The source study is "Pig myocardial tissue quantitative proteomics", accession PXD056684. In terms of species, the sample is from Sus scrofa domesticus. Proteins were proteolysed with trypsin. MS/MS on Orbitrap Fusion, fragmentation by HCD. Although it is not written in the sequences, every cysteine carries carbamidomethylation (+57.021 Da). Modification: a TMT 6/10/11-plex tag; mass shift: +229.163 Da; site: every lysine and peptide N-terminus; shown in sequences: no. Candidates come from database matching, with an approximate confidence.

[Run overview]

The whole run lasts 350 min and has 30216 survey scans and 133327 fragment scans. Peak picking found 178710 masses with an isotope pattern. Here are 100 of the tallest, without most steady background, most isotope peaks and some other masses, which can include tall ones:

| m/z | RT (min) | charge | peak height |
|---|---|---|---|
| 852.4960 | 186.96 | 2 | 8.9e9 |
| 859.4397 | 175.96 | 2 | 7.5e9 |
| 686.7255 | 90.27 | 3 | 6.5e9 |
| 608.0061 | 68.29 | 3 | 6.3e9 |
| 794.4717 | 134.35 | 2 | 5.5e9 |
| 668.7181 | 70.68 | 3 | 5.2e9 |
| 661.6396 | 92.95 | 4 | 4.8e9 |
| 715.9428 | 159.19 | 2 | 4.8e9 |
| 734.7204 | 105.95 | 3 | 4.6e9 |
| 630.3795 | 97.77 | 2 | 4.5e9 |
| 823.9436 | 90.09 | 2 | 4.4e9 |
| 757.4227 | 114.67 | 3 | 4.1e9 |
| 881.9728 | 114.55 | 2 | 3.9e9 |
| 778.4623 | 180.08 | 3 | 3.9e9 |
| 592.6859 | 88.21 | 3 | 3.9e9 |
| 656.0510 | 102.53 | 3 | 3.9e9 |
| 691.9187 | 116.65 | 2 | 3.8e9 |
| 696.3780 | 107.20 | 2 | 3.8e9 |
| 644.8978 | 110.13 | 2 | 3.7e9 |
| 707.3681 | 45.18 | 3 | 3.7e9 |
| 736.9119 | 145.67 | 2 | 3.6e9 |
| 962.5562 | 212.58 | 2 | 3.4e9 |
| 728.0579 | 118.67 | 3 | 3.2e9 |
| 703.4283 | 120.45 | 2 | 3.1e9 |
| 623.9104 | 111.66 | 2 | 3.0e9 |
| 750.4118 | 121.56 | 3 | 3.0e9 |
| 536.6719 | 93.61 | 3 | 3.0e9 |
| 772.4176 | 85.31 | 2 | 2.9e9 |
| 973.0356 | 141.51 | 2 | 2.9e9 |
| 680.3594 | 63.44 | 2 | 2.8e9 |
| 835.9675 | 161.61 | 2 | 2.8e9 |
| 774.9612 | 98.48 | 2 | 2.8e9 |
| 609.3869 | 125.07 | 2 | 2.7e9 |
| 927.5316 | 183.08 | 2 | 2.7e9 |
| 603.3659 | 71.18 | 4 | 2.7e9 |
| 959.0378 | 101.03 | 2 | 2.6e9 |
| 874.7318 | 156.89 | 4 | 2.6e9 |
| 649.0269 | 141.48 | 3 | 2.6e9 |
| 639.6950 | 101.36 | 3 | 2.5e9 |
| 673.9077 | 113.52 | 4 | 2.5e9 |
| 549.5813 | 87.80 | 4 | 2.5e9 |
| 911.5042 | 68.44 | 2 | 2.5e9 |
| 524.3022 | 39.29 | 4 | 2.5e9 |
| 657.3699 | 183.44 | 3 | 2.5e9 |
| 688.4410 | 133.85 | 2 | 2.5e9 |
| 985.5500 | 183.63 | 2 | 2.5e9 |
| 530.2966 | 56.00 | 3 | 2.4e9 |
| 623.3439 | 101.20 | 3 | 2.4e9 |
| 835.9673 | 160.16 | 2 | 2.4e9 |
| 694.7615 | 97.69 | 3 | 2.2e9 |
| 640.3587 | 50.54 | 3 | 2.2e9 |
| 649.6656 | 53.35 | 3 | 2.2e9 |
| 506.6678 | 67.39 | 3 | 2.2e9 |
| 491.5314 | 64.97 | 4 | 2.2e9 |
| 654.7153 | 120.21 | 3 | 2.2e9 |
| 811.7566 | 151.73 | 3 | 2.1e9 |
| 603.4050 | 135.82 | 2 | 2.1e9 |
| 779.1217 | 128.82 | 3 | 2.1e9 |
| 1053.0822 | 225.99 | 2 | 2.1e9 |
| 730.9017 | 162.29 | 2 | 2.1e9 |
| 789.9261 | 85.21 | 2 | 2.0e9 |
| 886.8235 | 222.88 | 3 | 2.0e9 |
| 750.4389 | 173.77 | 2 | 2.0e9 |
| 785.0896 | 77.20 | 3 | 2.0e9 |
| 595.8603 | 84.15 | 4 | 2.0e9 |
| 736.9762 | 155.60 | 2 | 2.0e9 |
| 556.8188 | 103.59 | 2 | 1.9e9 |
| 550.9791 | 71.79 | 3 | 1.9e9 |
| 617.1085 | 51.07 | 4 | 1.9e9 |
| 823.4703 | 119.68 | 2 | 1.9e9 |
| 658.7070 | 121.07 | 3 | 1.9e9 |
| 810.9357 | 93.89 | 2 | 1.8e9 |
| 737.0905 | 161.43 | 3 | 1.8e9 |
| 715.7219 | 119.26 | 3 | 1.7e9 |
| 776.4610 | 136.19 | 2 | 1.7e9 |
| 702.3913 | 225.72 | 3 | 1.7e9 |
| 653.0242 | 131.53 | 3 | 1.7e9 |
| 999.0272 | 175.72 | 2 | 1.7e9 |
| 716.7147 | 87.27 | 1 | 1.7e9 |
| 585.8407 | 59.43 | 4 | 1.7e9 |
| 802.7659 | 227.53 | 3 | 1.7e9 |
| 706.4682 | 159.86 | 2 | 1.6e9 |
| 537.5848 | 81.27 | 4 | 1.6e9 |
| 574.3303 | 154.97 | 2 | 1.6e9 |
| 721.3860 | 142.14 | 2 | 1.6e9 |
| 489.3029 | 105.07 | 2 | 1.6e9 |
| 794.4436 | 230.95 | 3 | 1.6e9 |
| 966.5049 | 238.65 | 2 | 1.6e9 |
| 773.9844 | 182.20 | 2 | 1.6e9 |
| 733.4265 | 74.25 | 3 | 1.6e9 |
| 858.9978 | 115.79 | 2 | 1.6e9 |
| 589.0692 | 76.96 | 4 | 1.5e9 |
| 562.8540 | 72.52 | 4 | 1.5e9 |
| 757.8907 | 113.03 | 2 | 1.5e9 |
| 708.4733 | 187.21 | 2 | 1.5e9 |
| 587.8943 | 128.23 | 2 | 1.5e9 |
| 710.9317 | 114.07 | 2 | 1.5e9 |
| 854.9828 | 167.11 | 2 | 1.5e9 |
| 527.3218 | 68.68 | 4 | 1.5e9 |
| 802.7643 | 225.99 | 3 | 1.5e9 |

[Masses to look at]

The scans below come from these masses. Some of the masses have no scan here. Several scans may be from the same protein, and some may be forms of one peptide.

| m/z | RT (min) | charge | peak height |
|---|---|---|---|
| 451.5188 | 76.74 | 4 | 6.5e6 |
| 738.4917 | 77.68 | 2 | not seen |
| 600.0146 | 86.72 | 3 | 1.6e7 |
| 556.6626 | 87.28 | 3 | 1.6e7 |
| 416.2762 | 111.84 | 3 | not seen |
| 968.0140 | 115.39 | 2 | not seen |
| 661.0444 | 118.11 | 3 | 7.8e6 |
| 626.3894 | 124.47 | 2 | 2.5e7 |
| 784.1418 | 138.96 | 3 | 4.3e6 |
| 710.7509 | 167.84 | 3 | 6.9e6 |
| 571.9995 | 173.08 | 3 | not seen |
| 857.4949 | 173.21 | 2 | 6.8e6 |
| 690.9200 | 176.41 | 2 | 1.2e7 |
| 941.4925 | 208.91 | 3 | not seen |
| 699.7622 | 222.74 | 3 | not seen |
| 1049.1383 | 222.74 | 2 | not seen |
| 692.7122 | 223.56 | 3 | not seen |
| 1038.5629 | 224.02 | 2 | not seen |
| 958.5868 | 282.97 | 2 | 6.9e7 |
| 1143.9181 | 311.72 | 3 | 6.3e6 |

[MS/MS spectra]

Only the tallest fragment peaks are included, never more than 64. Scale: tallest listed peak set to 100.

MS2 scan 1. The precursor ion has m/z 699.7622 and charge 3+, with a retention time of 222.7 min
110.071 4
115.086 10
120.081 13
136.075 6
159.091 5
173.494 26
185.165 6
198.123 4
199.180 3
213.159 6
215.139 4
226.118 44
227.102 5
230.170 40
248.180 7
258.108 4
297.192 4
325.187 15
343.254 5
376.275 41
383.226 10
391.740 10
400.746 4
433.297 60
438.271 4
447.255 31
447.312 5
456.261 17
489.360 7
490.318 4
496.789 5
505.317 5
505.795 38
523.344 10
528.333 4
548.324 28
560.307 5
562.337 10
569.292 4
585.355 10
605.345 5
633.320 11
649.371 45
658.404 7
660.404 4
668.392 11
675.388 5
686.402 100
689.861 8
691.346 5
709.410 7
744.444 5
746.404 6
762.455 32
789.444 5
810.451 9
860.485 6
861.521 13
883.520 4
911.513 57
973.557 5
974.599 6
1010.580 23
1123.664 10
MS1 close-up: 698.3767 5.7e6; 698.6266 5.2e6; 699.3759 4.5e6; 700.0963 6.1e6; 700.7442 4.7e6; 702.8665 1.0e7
Putative IDs:
- INAGTPQVLLVLTDGK	very strong, 99%
From: Collagen type VI alpha 6 chain (COL6A6, A0A4X1UYQ5)
Ion assignments:
  185.165 int VL-28
  198.123 int PQ-28
  213.159 int VL
  215.139 int LT
  226.118 int PQ
  230.170 intact tag
  325.187 y4^2
  343.254 b1
  376.275 y1
  433.297 y2
  438.271 int PQVL
  528.333 b3
  548.324 y3
  585.355 b4
  649.371 y4
  658.404 a5
  668.392 b5-18
  686.402 b5
  744.444 y5-18
  762.455 y5
  861.521 y6
  883.520 a7
  911.513 b7
  974.599 y7
  1010.580 b8
  1123.664 b9

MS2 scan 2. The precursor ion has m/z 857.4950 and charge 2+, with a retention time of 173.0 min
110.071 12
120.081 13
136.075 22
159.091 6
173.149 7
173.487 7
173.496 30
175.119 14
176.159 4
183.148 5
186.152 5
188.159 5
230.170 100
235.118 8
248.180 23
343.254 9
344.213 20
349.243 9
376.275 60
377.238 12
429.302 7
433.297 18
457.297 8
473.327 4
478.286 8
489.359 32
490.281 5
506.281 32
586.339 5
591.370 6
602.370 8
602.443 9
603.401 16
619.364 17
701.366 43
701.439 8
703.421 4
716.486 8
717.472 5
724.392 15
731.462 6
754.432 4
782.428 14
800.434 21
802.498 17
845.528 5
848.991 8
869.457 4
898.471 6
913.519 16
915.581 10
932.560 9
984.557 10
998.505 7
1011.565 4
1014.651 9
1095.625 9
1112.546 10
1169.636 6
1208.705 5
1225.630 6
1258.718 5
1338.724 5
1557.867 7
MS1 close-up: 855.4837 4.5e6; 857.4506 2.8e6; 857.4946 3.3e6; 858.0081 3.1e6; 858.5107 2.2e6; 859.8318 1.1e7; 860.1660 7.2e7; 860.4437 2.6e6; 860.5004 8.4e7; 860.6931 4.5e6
Putative IDs:
- FEIYSENILK	very strong, 99%
From: Collagen type VI alpha 6 chain (COL6A6, A0A4X1UYQ5)
Ion assignments:
  120.081 Imm-F
  136.075 Imm-Y
  230.170 intact tag
  349.243 a1
  376.275 y1
  377.238 b1
  478.286 a2
  489.359 y2
  506.281 b2
  591.370 a3
  602.443 y3
  619.364 b3
  716.486 y4
  754.432 a4
  782.428 b4
  845.528 y5
  869.457 b5
  932.560 y6
  998.505 b6
  1095.625 y7
  1112.546 b7
  1208.705 y8
  1225.630 b8
  1338.724 b9

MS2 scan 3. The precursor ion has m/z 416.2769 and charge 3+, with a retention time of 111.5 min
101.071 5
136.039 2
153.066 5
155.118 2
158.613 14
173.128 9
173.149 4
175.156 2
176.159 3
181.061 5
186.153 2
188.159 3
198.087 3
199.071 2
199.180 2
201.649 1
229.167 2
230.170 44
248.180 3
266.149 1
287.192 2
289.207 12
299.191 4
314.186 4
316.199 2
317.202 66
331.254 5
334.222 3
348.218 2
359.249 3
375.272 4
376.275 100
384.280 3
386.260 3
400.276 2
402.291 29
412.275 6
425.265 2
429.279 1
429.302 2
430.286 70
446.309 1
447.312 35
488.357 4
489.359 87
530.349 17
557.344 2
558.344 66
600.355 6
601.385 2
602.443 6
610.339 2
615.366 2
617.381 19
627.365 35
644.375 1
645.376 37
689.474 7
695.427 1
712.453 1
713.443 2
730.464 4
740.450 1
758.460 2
Putative IDs:
- SLQSLLK	strong, 90%
From: Myosin-7 (MYH7, P79293)
Ion assignments:
  101.071 Imm-Q
  230.170 intact tag
  289.207 a1
  317.202 b1
  359.249 y1-17
  376.275 y1
  402.291 a2
  412.275 b2-18
  430.286 b2
  489.359 y2
  530.349 a3
  558.344 b3
  602.443 y3
  617.381 a4
  627.365 b4-18
  645.376 b4
  689.474 y4
  730.464 a5
  740.450 b5-18
  758.460 b5

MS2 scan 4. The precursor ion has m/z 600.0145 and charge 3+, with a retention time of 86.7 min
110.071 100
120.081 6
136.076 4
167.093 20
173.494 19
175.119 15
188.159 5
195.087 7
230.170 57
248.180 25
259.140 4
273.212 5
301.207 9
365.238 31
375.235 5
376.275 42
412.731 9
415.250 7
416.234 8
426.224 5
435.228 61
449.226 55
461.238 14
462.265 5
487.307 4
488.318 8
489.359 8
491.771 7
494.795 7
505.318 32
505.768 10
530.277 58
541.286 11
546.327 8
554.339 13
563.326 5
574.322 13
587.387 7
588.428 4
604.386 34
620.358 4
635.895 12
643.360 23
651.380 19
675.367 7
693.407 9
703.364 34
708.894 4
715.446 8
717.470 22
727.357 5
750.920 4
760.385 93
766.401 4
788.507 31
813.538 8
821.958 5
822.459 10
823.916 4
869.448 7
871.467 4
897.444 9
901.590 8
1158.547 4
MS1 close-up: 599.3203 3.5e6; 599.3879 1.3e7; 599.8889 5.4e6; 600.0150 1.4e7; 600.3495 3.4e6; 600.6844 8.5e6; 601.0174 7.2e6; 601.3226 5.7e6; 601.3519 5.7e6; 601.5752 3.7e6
Putative IDs:
- ACLEGHLAIVEK	very strong, 99%
From: Ankyrin repeat domain-containing protein 1 (ANKRD1, Q865U8)
Ion assignments:
  110.071 Imm-H
  167.093 int GH-28
  195.087 int GH
  230.170 intact tag
  273.212 a1
  301.207 b1
  376.275 y1
  449.226 b6^2
  461.238 b2
  487.307 y2-18
  505.318 y2
  505.768 b7^2
  541.286 b8^2
  546.327 a3
  574.322 b3
  604.386 y3
  675.367 a4
  703.364 b4
  717.470 y4
  760.385 b5
  788.507 y5
  869.448 a6
  897.444 b6
  901.590 y6

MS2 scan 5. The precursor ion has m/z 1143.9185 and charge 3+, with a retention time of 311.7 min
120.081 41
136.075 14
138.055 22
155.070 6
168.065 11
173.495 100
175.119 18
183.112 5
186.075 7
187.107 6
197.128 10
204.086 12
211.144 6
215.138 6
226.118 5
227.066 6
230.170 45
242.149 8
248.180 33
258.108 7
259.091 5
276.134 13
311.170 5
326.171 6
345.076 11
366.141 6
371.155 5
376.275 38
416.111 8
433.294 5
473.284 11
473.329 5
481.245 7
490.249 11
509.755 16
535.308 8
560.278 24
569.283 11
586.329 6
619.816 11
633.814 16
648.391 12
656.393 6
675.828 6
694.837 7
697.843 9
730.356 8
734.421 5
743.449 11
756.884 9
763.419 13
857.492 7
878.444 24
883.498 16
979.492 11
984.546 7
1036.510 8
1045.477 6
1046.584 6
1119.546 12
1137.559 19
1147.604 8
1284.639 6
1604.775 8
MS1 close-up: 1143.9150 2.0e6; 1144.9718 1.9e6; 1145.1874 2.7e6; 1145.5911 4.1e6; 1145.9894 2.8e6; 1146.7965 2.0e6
Putative IDs:
- SFAIDDTGTFQVITVPSGTDYTPALEGLQR picked at isotope +1	strong, 90%
From: Collagen type VI alpha 6 chain (COL6A6, A0A4X1UYQ5)
Ion assignments:
  120.081 Imm-F
  136.075 Imm-Y
  175.119 y1
  230.170 intact tag
  473.284 y4
  535.308 b3
  648.391 b4
  763.419 b5
  878.444 b6
  883.498 y8
  979.492 b7
  984.546 y9
  1036.510 b8
  1119.546 b9-18
  1137.559 b9
  1147.604 y10
  1284.639 b10
  1604.775 y15

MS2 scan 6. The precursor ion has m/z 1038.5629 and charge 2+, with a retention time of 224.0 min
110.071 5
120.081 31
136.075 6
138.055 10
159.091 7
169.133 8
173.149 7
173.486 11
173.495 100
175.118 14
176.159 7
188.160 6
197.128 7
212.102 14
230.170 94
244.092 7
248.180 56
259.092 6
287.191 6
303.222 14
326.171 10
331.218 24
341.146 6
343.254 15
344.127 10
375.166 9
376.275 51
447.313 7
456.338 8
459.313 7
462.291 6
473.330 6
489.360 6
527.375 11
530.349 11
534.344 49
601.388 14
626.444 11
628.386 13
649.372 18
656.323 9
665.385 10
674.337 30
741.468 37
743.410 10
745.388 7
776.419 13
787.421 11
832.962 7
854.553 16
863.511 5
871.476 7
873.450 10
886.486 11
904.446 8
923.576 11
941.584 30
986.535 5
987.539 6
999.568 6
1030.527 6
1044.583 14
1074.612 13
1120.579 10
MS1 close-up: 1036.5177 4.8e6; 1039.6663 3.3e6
Putative IDs:
- TPMDLVLNWQN(deam)GTK	very strong, 99%
From: Ankyrin repeat domain-containing protein 1 (ANKRD1, Q865U8)
Ion assignments:
  159.091 Imm-W
  230.170 intact tag
  303.222 a1
  331.218 b1
  344.127 int PMD
  376.275 y1
  459.313 y2-18
  534.344 y3
  649.372 y4
  656.323 b4-18
  674.337 b4
  787.421 b5
  873.450 y13^2
  886.486 b6
  999.568 b7

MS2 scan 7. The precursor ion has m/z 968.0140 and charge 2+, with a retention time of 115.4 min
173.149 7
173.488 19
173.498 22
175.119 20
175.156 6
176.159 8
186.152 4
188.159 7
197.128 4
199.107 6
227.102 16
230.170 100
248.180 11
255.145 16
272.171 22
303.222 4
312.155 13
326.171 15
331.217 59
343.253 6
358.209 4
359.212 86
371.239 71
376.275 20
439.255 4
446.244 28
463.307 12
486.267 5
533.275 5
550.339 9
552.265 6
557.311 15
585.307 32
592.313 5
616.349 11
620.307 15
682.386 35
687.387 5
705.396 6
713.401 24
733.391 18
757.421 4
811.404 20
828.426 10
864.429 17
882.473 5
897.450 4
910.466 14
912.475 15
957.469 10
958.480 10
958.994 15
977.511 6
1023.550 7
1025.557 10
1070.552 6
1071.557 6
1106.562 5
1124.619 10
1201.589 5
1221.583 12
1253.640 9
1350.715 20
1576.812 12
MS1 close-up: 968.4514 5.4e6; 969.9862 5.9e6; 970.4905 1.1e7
Putative IDs:
- EPEPEVITEPVDVPR	very strong, 99%
From: Ankyrin repeat domain-containing protein 1 (ANKRD1, Q865U8)
Ion assignments:
  175.119 y1
  197.128 int PV
  199.107 int PE-28
  227.102 int PE
  230.170 intact tag
  255.145 y2-17
  272.171 y2
  312.155 int PVD
  326.171 int PEV
  331.217 a1
  359.212 b1
  371.239 y3
  439.255 int PEVI
  486.267 y4
  552.265 int PEPEV
  557.311 a3
  585.307 b3
  682.386 y6
  811.404 b5
  882.473 a6
  910.466 b6
  912.475 y8
  1023.550 b7
  1025.557 y9
  1253.640 b9
  1576.812 y14
Looks chimeric with: TDSSLMLEDYSSK (2+, m/z 967.49): y1 376.275, b2 446.244, y2 463.307, b3 533.275, y3 550.339, b4 620.307, y4 713.401, b5 733.391, y5 828.426, b6 864.429, y6 957.469, b7 977.511, y7 1070.552, b8 1106.562, y8 1201.589, b9 1221.583

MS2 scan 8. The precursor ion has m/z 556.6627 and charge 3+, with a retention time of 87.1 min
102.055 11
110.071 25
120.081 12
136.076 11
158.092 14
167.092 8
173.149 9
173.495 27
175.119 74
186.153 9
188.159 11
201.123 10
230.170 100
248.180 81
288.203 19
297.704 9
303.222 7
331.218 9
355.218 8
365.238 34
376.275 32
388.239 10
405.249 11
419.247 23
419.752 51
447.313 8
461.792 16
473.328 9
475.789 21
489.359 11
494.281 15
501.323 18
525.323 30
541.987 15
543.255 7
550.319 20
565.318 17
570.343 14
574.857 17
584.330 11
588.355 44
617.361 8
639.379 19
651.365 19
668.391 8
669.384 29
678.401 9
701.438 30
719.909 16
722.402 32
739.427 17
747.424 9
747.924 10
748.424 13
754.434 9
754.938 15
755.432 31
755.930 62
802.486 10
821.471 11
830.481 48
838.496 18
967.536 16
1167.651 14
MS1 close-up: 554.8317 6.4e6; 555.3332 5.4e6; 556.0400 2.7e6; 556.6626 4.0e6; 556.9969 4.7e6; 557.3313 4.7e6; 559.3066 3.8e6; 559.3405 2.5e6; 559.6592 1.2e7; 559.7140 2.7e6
Putative IDs:
- TLGLGSLPPSGAGRR	strong, 90%
From: LIM domain containing 2 (LIMD2, A0A8D1XA67)
Ion assignments:
  158.092 y1-17
  175.119 y1
  230.170 intact tag
  303.222 a1
  331.218 b1
  388.239 y3
  473.328 a3
  501.323 b3
  584.330 y12^2
  669.384 y14^2
  747.424 b14^2
  747.924 b14^2 iso1
  748.424 b14^2 iso2
  1167.651 y12

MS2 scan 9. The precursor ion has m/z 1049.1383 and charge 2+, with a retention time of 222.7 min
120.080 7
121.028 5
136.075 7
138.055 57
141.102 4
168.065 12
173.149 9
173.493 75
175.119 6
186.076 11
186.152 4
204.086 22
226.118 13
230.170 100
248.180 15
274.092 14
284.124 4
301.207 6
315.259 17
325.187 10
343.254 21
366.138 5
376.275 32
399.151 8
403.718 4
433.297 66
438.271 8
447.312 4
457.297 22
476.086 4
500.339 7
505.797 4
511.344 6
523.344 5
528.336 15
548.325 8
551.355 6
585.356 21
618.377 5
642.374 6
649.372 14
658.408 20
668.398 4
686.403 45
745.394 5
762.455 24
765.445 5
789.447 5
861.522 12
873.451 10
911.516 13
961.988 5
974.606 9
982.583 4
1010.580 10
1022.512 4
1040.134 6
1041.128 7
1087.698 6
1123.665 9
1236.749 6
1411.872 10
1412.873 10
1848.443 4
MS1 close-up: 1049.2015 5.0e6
The same neutral mass as scan 1, at another charge and at about the same time. Recurring here: scan 1's b9, y1, y2, y3, y4, y5, y6 and y7.
Putative IDs:
- INAGTPQVLLVLTDGK	very strong, 99%
From: Collagen type VI alpha 6 chain (COL6A6, A0A4X1UYQ5)
Ion assignments:
  226.118 int PQ
  230.170 intact tag
  315.259 a1
  325.187 int PQV
  343.254 b1
  376.275 y1
  433.297 y2
  438.271 int PQVL
  457.297 b2
  500.339 a3
  528.336 b3
  548.325 y3
  551.355 int PQVLL
  585.356 b4
  649.372 y4
  658.408 a5
  668.398 b5-18
  686.403 b5
  762.455 y5
  765.445 b6-18
  861.522 y6
  911.516 b7
  974.606 y7
  982.583 a8
  1010.580 b8
  1040.134 precursor-18^2
  1087.698 y8
  1123.665 b9
  1236.749 b10
  1411.872 y11
  1412.873 y11 iso1

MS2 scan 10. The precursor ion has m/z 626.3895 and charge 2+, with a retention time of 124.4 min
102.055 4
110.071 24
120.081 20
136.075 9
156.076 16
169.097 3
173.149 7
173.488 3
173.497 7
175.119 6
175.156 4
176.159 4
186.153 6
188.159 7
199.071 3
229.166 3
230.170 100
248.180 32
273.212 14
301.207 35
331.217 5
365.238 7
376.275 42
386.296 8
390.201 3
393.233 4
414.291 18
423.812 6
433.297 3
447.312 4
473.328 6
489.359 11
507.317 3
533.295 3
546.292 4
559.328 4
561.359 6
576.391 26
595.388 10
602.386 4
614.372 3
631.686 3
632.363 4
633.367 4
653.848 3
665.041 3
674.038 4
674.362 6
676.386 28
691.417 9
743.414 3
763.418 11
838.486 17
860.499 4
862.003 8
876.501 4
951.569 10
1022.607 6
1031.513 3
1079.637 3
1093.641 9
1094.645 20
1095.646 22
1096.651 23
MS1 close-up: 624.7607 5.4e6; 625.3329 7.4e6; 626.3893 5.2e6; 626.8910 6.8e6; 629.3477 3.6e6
Putative IDs:
- AIFDSLK	very strong, 99%
From: Ankyrin repeat domain-containing protein 1 (ANKRD1, Q865U8)
Ion assignments:
  120.081 Imm-F
  230.170 intact tag
  273.212 a1
  301.207 b1
  376.275 y1
  386.296 a2
  414.291 b2
  489.359 y2
  561.359 b3
  576.391 y3
  676.386 b4
  691.417 y4
  763.418 b5
  838.486 y5
  876.501 b6
  951.569 y6

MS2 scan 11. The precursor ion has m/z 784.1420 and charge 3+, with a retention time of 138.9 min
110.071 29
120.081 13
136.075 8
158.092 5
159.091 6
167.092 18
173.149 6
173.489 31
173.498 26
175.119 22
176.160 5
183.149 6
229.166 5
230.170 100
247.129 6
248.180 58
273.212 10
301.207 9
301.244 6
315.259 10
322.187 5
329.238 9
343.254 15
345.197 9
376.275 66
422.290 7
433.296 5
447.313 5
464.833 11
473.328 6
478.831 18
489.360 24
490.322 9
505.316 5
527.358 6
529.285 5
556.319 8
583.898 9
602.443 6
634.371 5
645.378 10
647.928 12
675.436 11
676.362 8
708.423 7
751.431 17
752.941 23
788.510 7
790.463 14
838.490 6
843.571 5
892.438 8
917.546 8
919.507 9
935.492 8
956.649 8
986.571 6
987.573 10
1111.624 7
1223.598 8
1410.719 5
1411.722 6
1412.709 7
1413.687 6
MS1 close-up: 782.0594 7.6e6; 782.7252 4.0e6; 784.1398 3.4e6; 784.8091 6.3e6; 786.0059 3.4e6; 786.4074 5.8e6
Putative IDs: no reliable match

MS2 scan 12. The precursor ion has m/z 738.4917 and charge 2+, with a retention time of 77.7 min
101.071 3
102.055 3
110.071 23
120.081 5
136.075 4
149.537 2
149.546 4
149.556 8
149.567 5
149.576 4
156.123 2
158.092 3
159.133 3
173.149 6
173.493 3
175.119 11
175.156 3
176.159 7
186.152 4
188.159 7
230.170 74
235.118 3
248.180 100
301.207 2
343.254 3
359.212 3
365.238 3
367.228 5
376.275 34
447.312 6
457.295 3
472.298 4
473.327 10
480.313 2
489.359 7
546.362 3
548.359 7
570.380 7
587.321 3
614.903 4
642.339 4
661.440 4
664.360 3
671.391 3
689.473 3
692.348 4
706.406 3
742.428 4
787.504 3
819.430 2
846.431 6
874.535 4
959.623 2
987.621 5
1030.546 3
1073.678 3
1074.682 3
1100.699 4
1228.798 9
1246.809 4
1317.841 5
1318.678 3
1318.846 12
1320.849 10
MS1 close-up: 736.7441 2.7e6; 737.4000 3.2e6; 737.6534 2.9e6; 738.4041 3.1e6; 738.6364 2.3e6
Putative IDs:
- AEKSLLK	weak, 45%
From: Fibrous sheath-interacting protein 2 C-terminal domain-containing protein (A0A8D1EQY7), if the peptide is right
Ion assignments:
  102.055 Imm-E
  230.170 intact tag
  301.207 b1
  376.275 y1
  489.359 y2
  689.473 y4
  787.504 b3
  874.535 b4
  959.623 a5
  987.621 b5
  1100.699 b6

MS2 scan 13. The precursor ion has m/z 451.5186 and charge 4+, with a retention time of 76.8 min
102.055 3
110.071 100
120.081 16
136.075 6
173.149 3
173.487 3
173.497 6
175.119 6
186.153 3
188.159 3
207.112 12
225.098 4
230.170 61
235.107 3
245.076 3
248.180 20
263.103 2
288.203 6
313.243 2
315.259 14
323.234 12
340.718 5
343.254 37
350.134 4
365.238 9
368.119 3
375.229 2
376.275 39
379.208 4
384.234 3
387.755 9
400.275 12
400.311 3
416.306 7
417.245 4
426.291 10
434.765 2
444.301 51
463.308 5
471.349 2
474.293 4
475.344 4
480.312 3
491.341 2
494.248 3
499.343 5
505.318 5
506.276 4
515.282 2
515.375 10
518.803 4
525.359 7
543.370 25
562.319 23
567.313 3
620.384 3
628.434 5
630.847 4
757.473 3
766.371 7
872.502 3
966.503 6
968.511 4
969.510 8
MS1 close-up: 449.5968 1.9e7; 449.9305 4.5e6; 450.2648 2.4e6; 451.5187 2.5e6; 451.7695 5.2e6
Putative IDs:
- LTVHSFDELRK	very strong, 99%
From: Collagen type VI alpha 6 chain (COL6A6, A0A4X1UYQ5)
Ion assignments:
  102.055 Imm-E
  110.071 Imm-H
  120.081 Imm-F
  207.112 int SF-28
  225.098 int HS
  230.170 intact tag
  235.107 int SF
  245.076 int DE
  263.103 int FD
  315.259 a1
  323.234 y3^2
  340.718 b4^2
  343.254 b1
  350.134 int SFD
  375.229 b5-18^2
  376.275 y1
  384.234 b5^2
  387.755 y4^2
  416.306 a2
  426.291 b2-18
  444.301 b2
  506.276 b7-18^2
  515.282 b7^2
  515.375 a3
  518.803 y6^2
  525.359 b3-18
  543.370 b3
  562.319 y7^2
  628.434 y3-17
  630.847 y8^2
  757.473 y4-17
  872.502 y5-17

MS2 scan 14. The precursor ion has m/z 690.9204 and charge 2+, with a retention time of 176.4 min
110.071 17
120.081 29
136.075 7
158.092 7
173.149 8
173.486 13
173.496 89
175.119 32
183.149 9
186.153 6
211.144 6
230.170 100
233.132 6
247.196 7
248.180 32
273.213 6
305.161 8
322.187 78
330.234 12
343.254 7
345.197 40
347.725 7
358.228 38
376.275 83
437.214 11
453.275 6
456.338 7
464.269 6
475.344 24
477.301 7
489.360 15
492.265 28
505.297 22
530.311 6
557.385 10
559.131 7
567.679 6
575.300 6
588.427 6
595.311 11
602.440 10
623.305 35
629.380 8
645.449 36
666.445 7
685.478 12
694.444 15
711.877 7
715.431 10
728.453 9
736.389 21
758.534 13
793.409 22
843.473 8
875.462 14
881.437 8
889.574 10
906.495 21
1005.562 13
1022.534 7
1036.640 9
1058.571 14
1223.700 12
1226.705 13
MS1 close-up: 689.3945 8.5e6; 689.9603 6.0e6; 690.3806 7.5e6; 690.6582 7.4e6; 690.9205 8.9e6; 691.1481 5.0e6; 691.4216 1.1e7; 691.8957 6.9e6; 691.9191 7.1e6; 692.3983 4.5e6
Putative IDs:
- DFMIGLVK	very strong, 99%
From: Collagen type VI alpha 6 chain (COL6A6, A0A4X1UYQ5)
Ion assignments:
  120.081 Imm-F
  230.170 intact tag
  345.197 b1
  376.275 y1
  464.269 a2
  475.344 y2
  492.265 b2
  588.427 y3
  595.311 a3
  623.305 b3
  645.449 y4
  736.389 b4
  758.534 y5
  793.409 b5
  889.574 y6
  906.495 b6
  1005.562 b7
  1036.640 y7

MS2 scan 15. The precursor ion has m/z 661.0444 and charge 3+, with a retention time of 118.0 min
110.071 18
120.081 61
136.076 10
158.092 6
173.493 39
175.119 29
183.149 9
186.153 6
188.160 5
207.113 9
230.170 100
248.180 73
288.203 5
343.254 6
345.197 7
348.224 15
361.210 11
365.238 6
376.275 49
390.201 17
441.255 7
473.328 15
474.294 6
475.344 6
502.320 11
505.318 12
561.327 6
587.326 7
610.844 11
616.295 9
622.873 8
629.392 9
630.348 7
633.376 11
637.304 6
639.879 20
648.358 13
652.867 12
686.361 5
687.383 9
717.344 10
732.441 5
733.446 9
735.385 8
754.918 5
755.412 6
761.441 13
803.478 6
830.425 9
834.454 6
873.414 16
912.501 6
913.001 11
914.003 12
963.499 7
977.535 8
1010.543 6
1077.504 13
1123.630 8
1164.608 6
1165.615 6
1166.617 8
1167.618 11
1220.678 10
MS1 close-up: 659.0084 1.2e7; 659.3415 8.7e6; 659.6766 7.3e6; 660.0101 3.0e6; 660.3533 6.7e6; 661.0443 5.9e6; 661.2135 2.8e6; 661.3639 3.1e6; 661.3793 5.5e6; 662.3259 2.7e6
Putative IDs:
- MISSLPIEADKYR	very strong, 99%
From: Collagen type VI alpha 6 chain (COL6A6, A0A4X1UYQ5)
Ion assignments:
  136.076 Imm-Y
  158.092 y1-17
  175.119 y1
  230.170 intact tag
  348.224 y3^2
  361.210 b1
  441.255 y5^2
  474.294 b2
  561.327 b3
  610.844 y8^2
  630.348 b4-18
  648.358 b4
  733.446 a5
  761.441 b5
  1010.543 y6
  1123.630 y7
  1220.678 y8
Looks chimeric with: DYNLVEALR (2+, m/z 661.37): y2 288.203, b4 735.385, b5 834.454, b6 963.499, y8 977.535

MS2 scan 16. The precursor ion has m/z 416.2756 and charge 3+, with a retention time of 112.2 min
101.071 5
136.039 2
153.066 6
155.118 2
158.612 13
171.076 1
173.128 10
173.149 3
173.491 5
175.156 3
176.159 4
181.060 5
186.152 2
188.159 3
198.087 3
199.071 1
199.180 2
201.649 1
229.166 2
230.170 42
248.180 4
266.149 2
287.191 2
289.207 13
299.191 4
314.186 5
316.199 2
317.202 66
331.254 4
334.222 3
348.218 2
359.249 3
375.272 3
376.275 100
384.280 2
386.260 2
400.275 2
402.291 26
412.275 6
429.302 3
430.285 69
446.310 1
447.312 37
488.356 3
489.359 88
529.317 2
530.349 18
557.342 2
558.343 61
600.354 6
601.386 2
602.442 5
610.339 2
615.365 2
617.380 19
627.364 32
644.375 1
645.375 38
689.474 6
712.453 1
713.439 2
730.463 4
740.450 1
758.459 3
Same precursor as scan 3. Shared peaks include scan 3's b2, b3, b4, b5, y1, y2, y3 and y4.
Putative IDs:
- SLQSLLK	strong, 90%
From: Myosin-7 (MYH7, P79293)
Ion assignments:
  101.071 Imm-Q
  230.170 intact tag
  289.207 a1
  317.202 b1
  359.249 y1-17
  376.275 y1
  402.291 a2
  412.275 b2-18
  430.285 b2
  489.359 y2
  530.349 a3
  558.343 b3
  602.442 y3
  617.380 a4
  627.364 b4-18
  645.375 b4
  689.474 y4
  730.463 a5
  740.450 b5-18
  758.459 b5

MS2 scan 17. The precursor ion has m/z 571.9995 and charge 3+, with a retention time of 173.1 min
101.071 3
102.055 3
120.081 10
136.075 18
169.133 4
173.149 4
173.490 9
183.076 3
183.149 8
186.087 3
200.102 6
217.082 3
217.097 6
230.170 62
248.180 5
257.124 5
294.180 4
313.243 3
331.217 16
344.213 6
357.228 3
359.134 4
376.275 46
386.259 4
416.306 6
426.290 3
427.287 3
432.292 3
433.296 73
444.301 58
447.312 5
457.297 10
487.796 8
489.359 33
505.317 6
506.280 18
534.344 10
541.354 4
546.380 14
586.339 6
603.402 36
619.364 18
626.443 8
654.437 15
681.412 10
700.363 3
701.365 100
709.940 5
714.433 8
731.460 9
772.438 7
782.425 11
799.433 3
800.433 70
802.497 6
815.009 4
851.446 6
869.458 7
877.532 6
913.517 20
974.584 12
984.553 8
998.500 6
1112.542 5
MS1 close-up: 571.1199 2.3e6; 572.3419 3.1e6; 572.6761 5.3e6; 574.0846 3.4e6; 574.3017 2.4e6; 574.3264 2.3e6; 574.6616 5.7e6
Same neutral mass as scan 2, at another charge and at about the same time. Shared peaks include that scan's b2, b3, b4, b5, b6, b7, y1 and y2.
Putative IDs:
- FEIYSENILK	very strong, 99%
From: Collagen type VI alpha 6 chain (COL6A6, A0A4X1UYQ5)
Ion assignments:
  102.055 Imm-E
  120.081 Imm-F
  136.075 Imm-Y
  230.170 intact tag
  376.275 y1
  489.359 y2
  506.280 b2
  619.364 b3
  782.425 b4
  851.446 b5-18
  869.458 b5
  998.500 b6
  1112.542 b7
Looks chimeric with: NIEDVIAQGIGK (3+, m/z 572.34): y2 433.296, b2 457.297, y3 546.380, b3 586.339, y4 603.402, b4 701.365, y5 731.460, b5 800.433, y6 802.497, b6 913.517, b7 984.553

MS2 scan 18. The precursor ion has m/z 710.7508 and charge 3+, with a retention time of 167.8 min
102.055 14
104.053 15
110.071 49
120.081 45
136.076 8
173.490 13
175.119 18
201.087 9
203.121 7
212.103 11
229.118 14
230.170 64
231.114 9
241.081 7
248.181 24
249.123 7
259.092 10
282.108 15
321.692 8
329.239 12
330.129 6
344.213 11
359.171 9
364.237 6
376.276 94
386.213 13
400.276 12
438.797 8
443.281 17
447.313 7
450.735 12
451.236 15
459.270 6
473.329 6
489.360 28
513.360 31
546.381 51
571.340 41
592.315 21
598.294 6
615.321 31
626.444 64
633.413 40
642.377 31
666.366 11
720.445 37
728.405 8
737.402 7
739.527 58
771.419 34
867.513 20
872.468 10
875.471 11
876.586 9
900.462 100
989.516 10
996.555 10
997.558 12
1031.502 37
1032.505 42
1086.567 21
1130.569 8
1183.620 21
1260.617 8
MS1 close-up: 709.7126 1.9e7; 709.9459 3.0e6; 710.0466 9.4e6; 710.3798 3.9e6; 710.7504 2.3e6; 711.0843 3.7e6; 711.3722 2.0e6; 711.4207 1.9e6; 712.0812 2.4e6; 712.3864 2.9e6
Putative IDs:
- VALLIHAPPNFLPNTQR	very strong, 99%
From: Collagen type VI alpha 6 chain (COL6A6, A0A4X1UYQ5)
Ion assignments:
  110.071 Imm-H
  120.081 Imm-F
  175.119 y1
  230.170 intact tag
  329.239 b1
  359.171 int PNF
  386.213 y3-18
  400.276 b2
  438.797 b6^2
  513.360 b3
  592.315 y10^2
  598.294 y5-17
  615.321 y5
  626.444 b4
  666.366 int PPNFLP
  728.405 y6
  739.527 b5
  875.471 y7
  876.586 b6
  989.516 y8
  1086.567 y9
  1183.620 y10

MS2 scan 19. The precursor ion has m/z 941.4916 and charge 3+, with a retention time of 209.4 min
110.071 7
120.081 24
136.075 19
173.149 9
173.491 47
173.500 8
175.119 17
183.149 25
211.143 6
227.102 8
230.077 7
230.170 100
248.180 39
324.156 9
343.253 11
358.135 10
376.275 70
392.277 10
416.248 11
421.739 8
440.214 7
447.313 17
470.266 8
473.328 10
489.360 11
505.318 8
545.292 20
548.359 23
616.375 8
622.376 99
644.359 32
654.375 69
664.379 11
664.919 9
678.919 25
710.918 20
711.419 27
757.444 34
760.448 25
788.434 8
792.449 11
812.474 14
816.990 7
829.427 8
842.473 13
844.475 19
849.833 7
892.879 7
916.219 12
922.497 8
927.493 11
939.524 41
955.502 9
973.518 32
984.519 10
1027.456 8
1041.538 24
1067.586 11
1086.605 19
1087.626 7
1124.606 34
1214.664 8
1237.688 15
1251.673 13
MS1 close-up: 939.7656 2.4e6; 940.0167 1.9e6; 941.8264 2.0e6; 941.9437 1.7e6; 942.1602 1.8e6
Putative IDs:
- WEVISELQNDQPIGGDTYTAK	very strong, 99%
From: Collagen type VI alpha 6 chain (COL6A6, A0A4X1UYQ5)
Ion assignments:
  136.075 Imm-Y
  230.077 int GGD
  230.170 intact tag
  358.135 int QND
  376.275 y1
  416.248 b1
  440.214 int PIGGD
  447.313 y2
  545.292 b2
  548.359 y3
  644.359 b3
  711.419 y4
  757.444 b4
  812.474 y5
  844.475 b5
  927.493 y6
  955.502 b6-18
  973.518 b6
  984.519 y7
  1041.538 y8
  1086.605 b7
  1214.664 b8
  1251.673 y10
Looks chimeric with: M(ox)KIPFTDIYIGGAPPEILQSR (3+, m/z 940.86): y1 175.119, y5 616.375, y7 842.473, y8 939.524, y10 1067.586, y11 1124.606, y12 1237.688

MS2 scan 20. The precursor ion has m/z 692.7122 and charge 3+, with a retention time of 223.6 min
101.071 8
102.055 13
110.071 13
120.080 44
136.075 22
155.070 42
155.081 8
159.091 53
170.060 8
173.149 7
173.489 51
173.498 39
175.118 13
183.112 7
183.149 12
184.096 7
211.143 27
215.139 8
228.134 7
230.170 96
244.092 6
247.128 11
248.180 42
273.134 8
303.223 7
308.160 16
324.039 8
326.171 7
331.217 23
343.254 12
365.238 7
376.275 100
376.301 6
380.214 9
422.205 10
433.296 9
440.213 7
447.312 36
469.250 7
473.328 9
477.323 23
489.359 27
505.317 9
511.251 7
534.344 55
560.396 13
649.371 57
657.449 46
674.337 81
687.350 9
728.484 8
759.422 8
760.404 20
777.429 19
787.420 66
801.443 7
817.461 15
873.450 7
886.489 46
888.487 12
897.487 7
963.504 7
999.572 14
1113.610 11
Same neutral mass as scan 6, in a different charge state and at about the same time. Recurring here: that scan's b4, b5, b6, b7, y1, y3, y4 and y13^2.
Putative IDs:
- TPMDLVLNWQN(deam)GTK	very strong, 99%
From: Ankyrin repeat domain-containing protein 1 (ANKRD1, Q865U8)
Ion assignments:
  101.071 Imm-Q
  159.091 Imm-W
  228.134 int LN
  230.170 intact tag
  244.092 int QN(deam)
  303.223 a1
  331.217 b1
  376.275 y1
  380.214 y5-18^2
  477.323 y2
  534.344 y3
  649.371 y4
  674.337 b4
  759.422 a5
  760.404 y5-17
  777.429 y5
  787.420 b5
  873.450 y13^2
  886.489 b6
  963.504 y6
  999.572 b7
  1113.610 b8

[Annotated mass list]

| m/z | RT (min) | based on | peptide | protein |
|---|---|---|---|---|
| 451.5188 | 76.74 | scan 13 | LTVHSFDELRK | COL6A6 |
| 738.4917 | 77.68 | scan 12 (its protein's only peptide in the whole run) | AEKSLLK (only a guess) | Fibrous sheath-interacting protein 2 C-terminal domain-containing protein (A0A8D1EQY7), if the peptide is right (rests on one peptide) |
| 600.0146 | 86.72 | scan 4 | ACLEGHLAIVEK | ANKRD1 |
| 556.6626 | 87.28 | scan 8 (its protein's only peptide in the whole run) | TLGLGSLPPSGAGRR | LIMD2 (rests on one peptide) |
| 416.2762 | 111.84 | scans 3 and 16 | SLQSLLK | MYH7 |
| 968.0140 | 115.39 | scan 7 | EPEPEVITEPVDVPR | ANKRD1 |
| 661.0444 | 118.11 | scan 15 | MISSLPIEADKYR | COL6A6 |
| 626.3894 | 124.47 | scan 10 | AIFDSLK | ANKRD1 |
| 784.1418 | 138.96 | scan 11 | no label | - |
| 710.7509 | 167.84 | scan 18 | VALLIHAPPNFLPNTQR | COL6A6 |
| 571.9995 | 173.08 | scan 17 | FEIYSENILK | COL6A6 |
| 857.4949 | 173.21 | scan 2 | FEIYSENILK | COL6A6 |
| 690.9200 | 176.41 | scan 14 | DFMIGLVK | COL6A6 |
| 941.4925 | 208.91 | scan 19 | WEVISELQNDQPIGGDTYTAK | COL6A6 |
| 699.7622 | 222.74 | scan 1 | INAGTPQVLLVLTDGK | COL6A6 |
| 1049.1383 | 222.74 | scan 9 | INAGTPQVLLVLTDGK | COL6A6 |
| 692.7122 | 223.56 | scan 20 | TPMDLVLNWQN(deam)GTK | ANKRD1 |
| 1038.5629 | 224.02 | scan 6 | TPMDLVLNWQN(deam)GTK | ANKRD1 |
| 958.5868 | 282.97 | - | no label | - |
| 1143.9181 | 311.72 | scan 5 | SFAIDDTGTFQVITVPSGTDYTPALEGLQR picked at isotope +1 | COL6A6 |

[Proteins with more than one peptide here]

- Scans 1, 2, 5, 9, 13, 14, 15, 17, 18 and 19: 8 peptides of Collagen type VI alpha 6 chain (COL6A6, A0A4X1UYQ5). These scans cover residues 54-66, 828-835, 868-888, 1096-1111, 1154-1164, 1252-1261, 1907-1936 and 2008-2024 of its 2268 residues.
- Scans 4, 6, 7, 10 and 20: 4 peptides of Ankyrin repeat domain-containing protein 1 (ANKRD1, Q865U8). These scans cover residues 109-123, 160-171 and 287-307 of its 319 residues.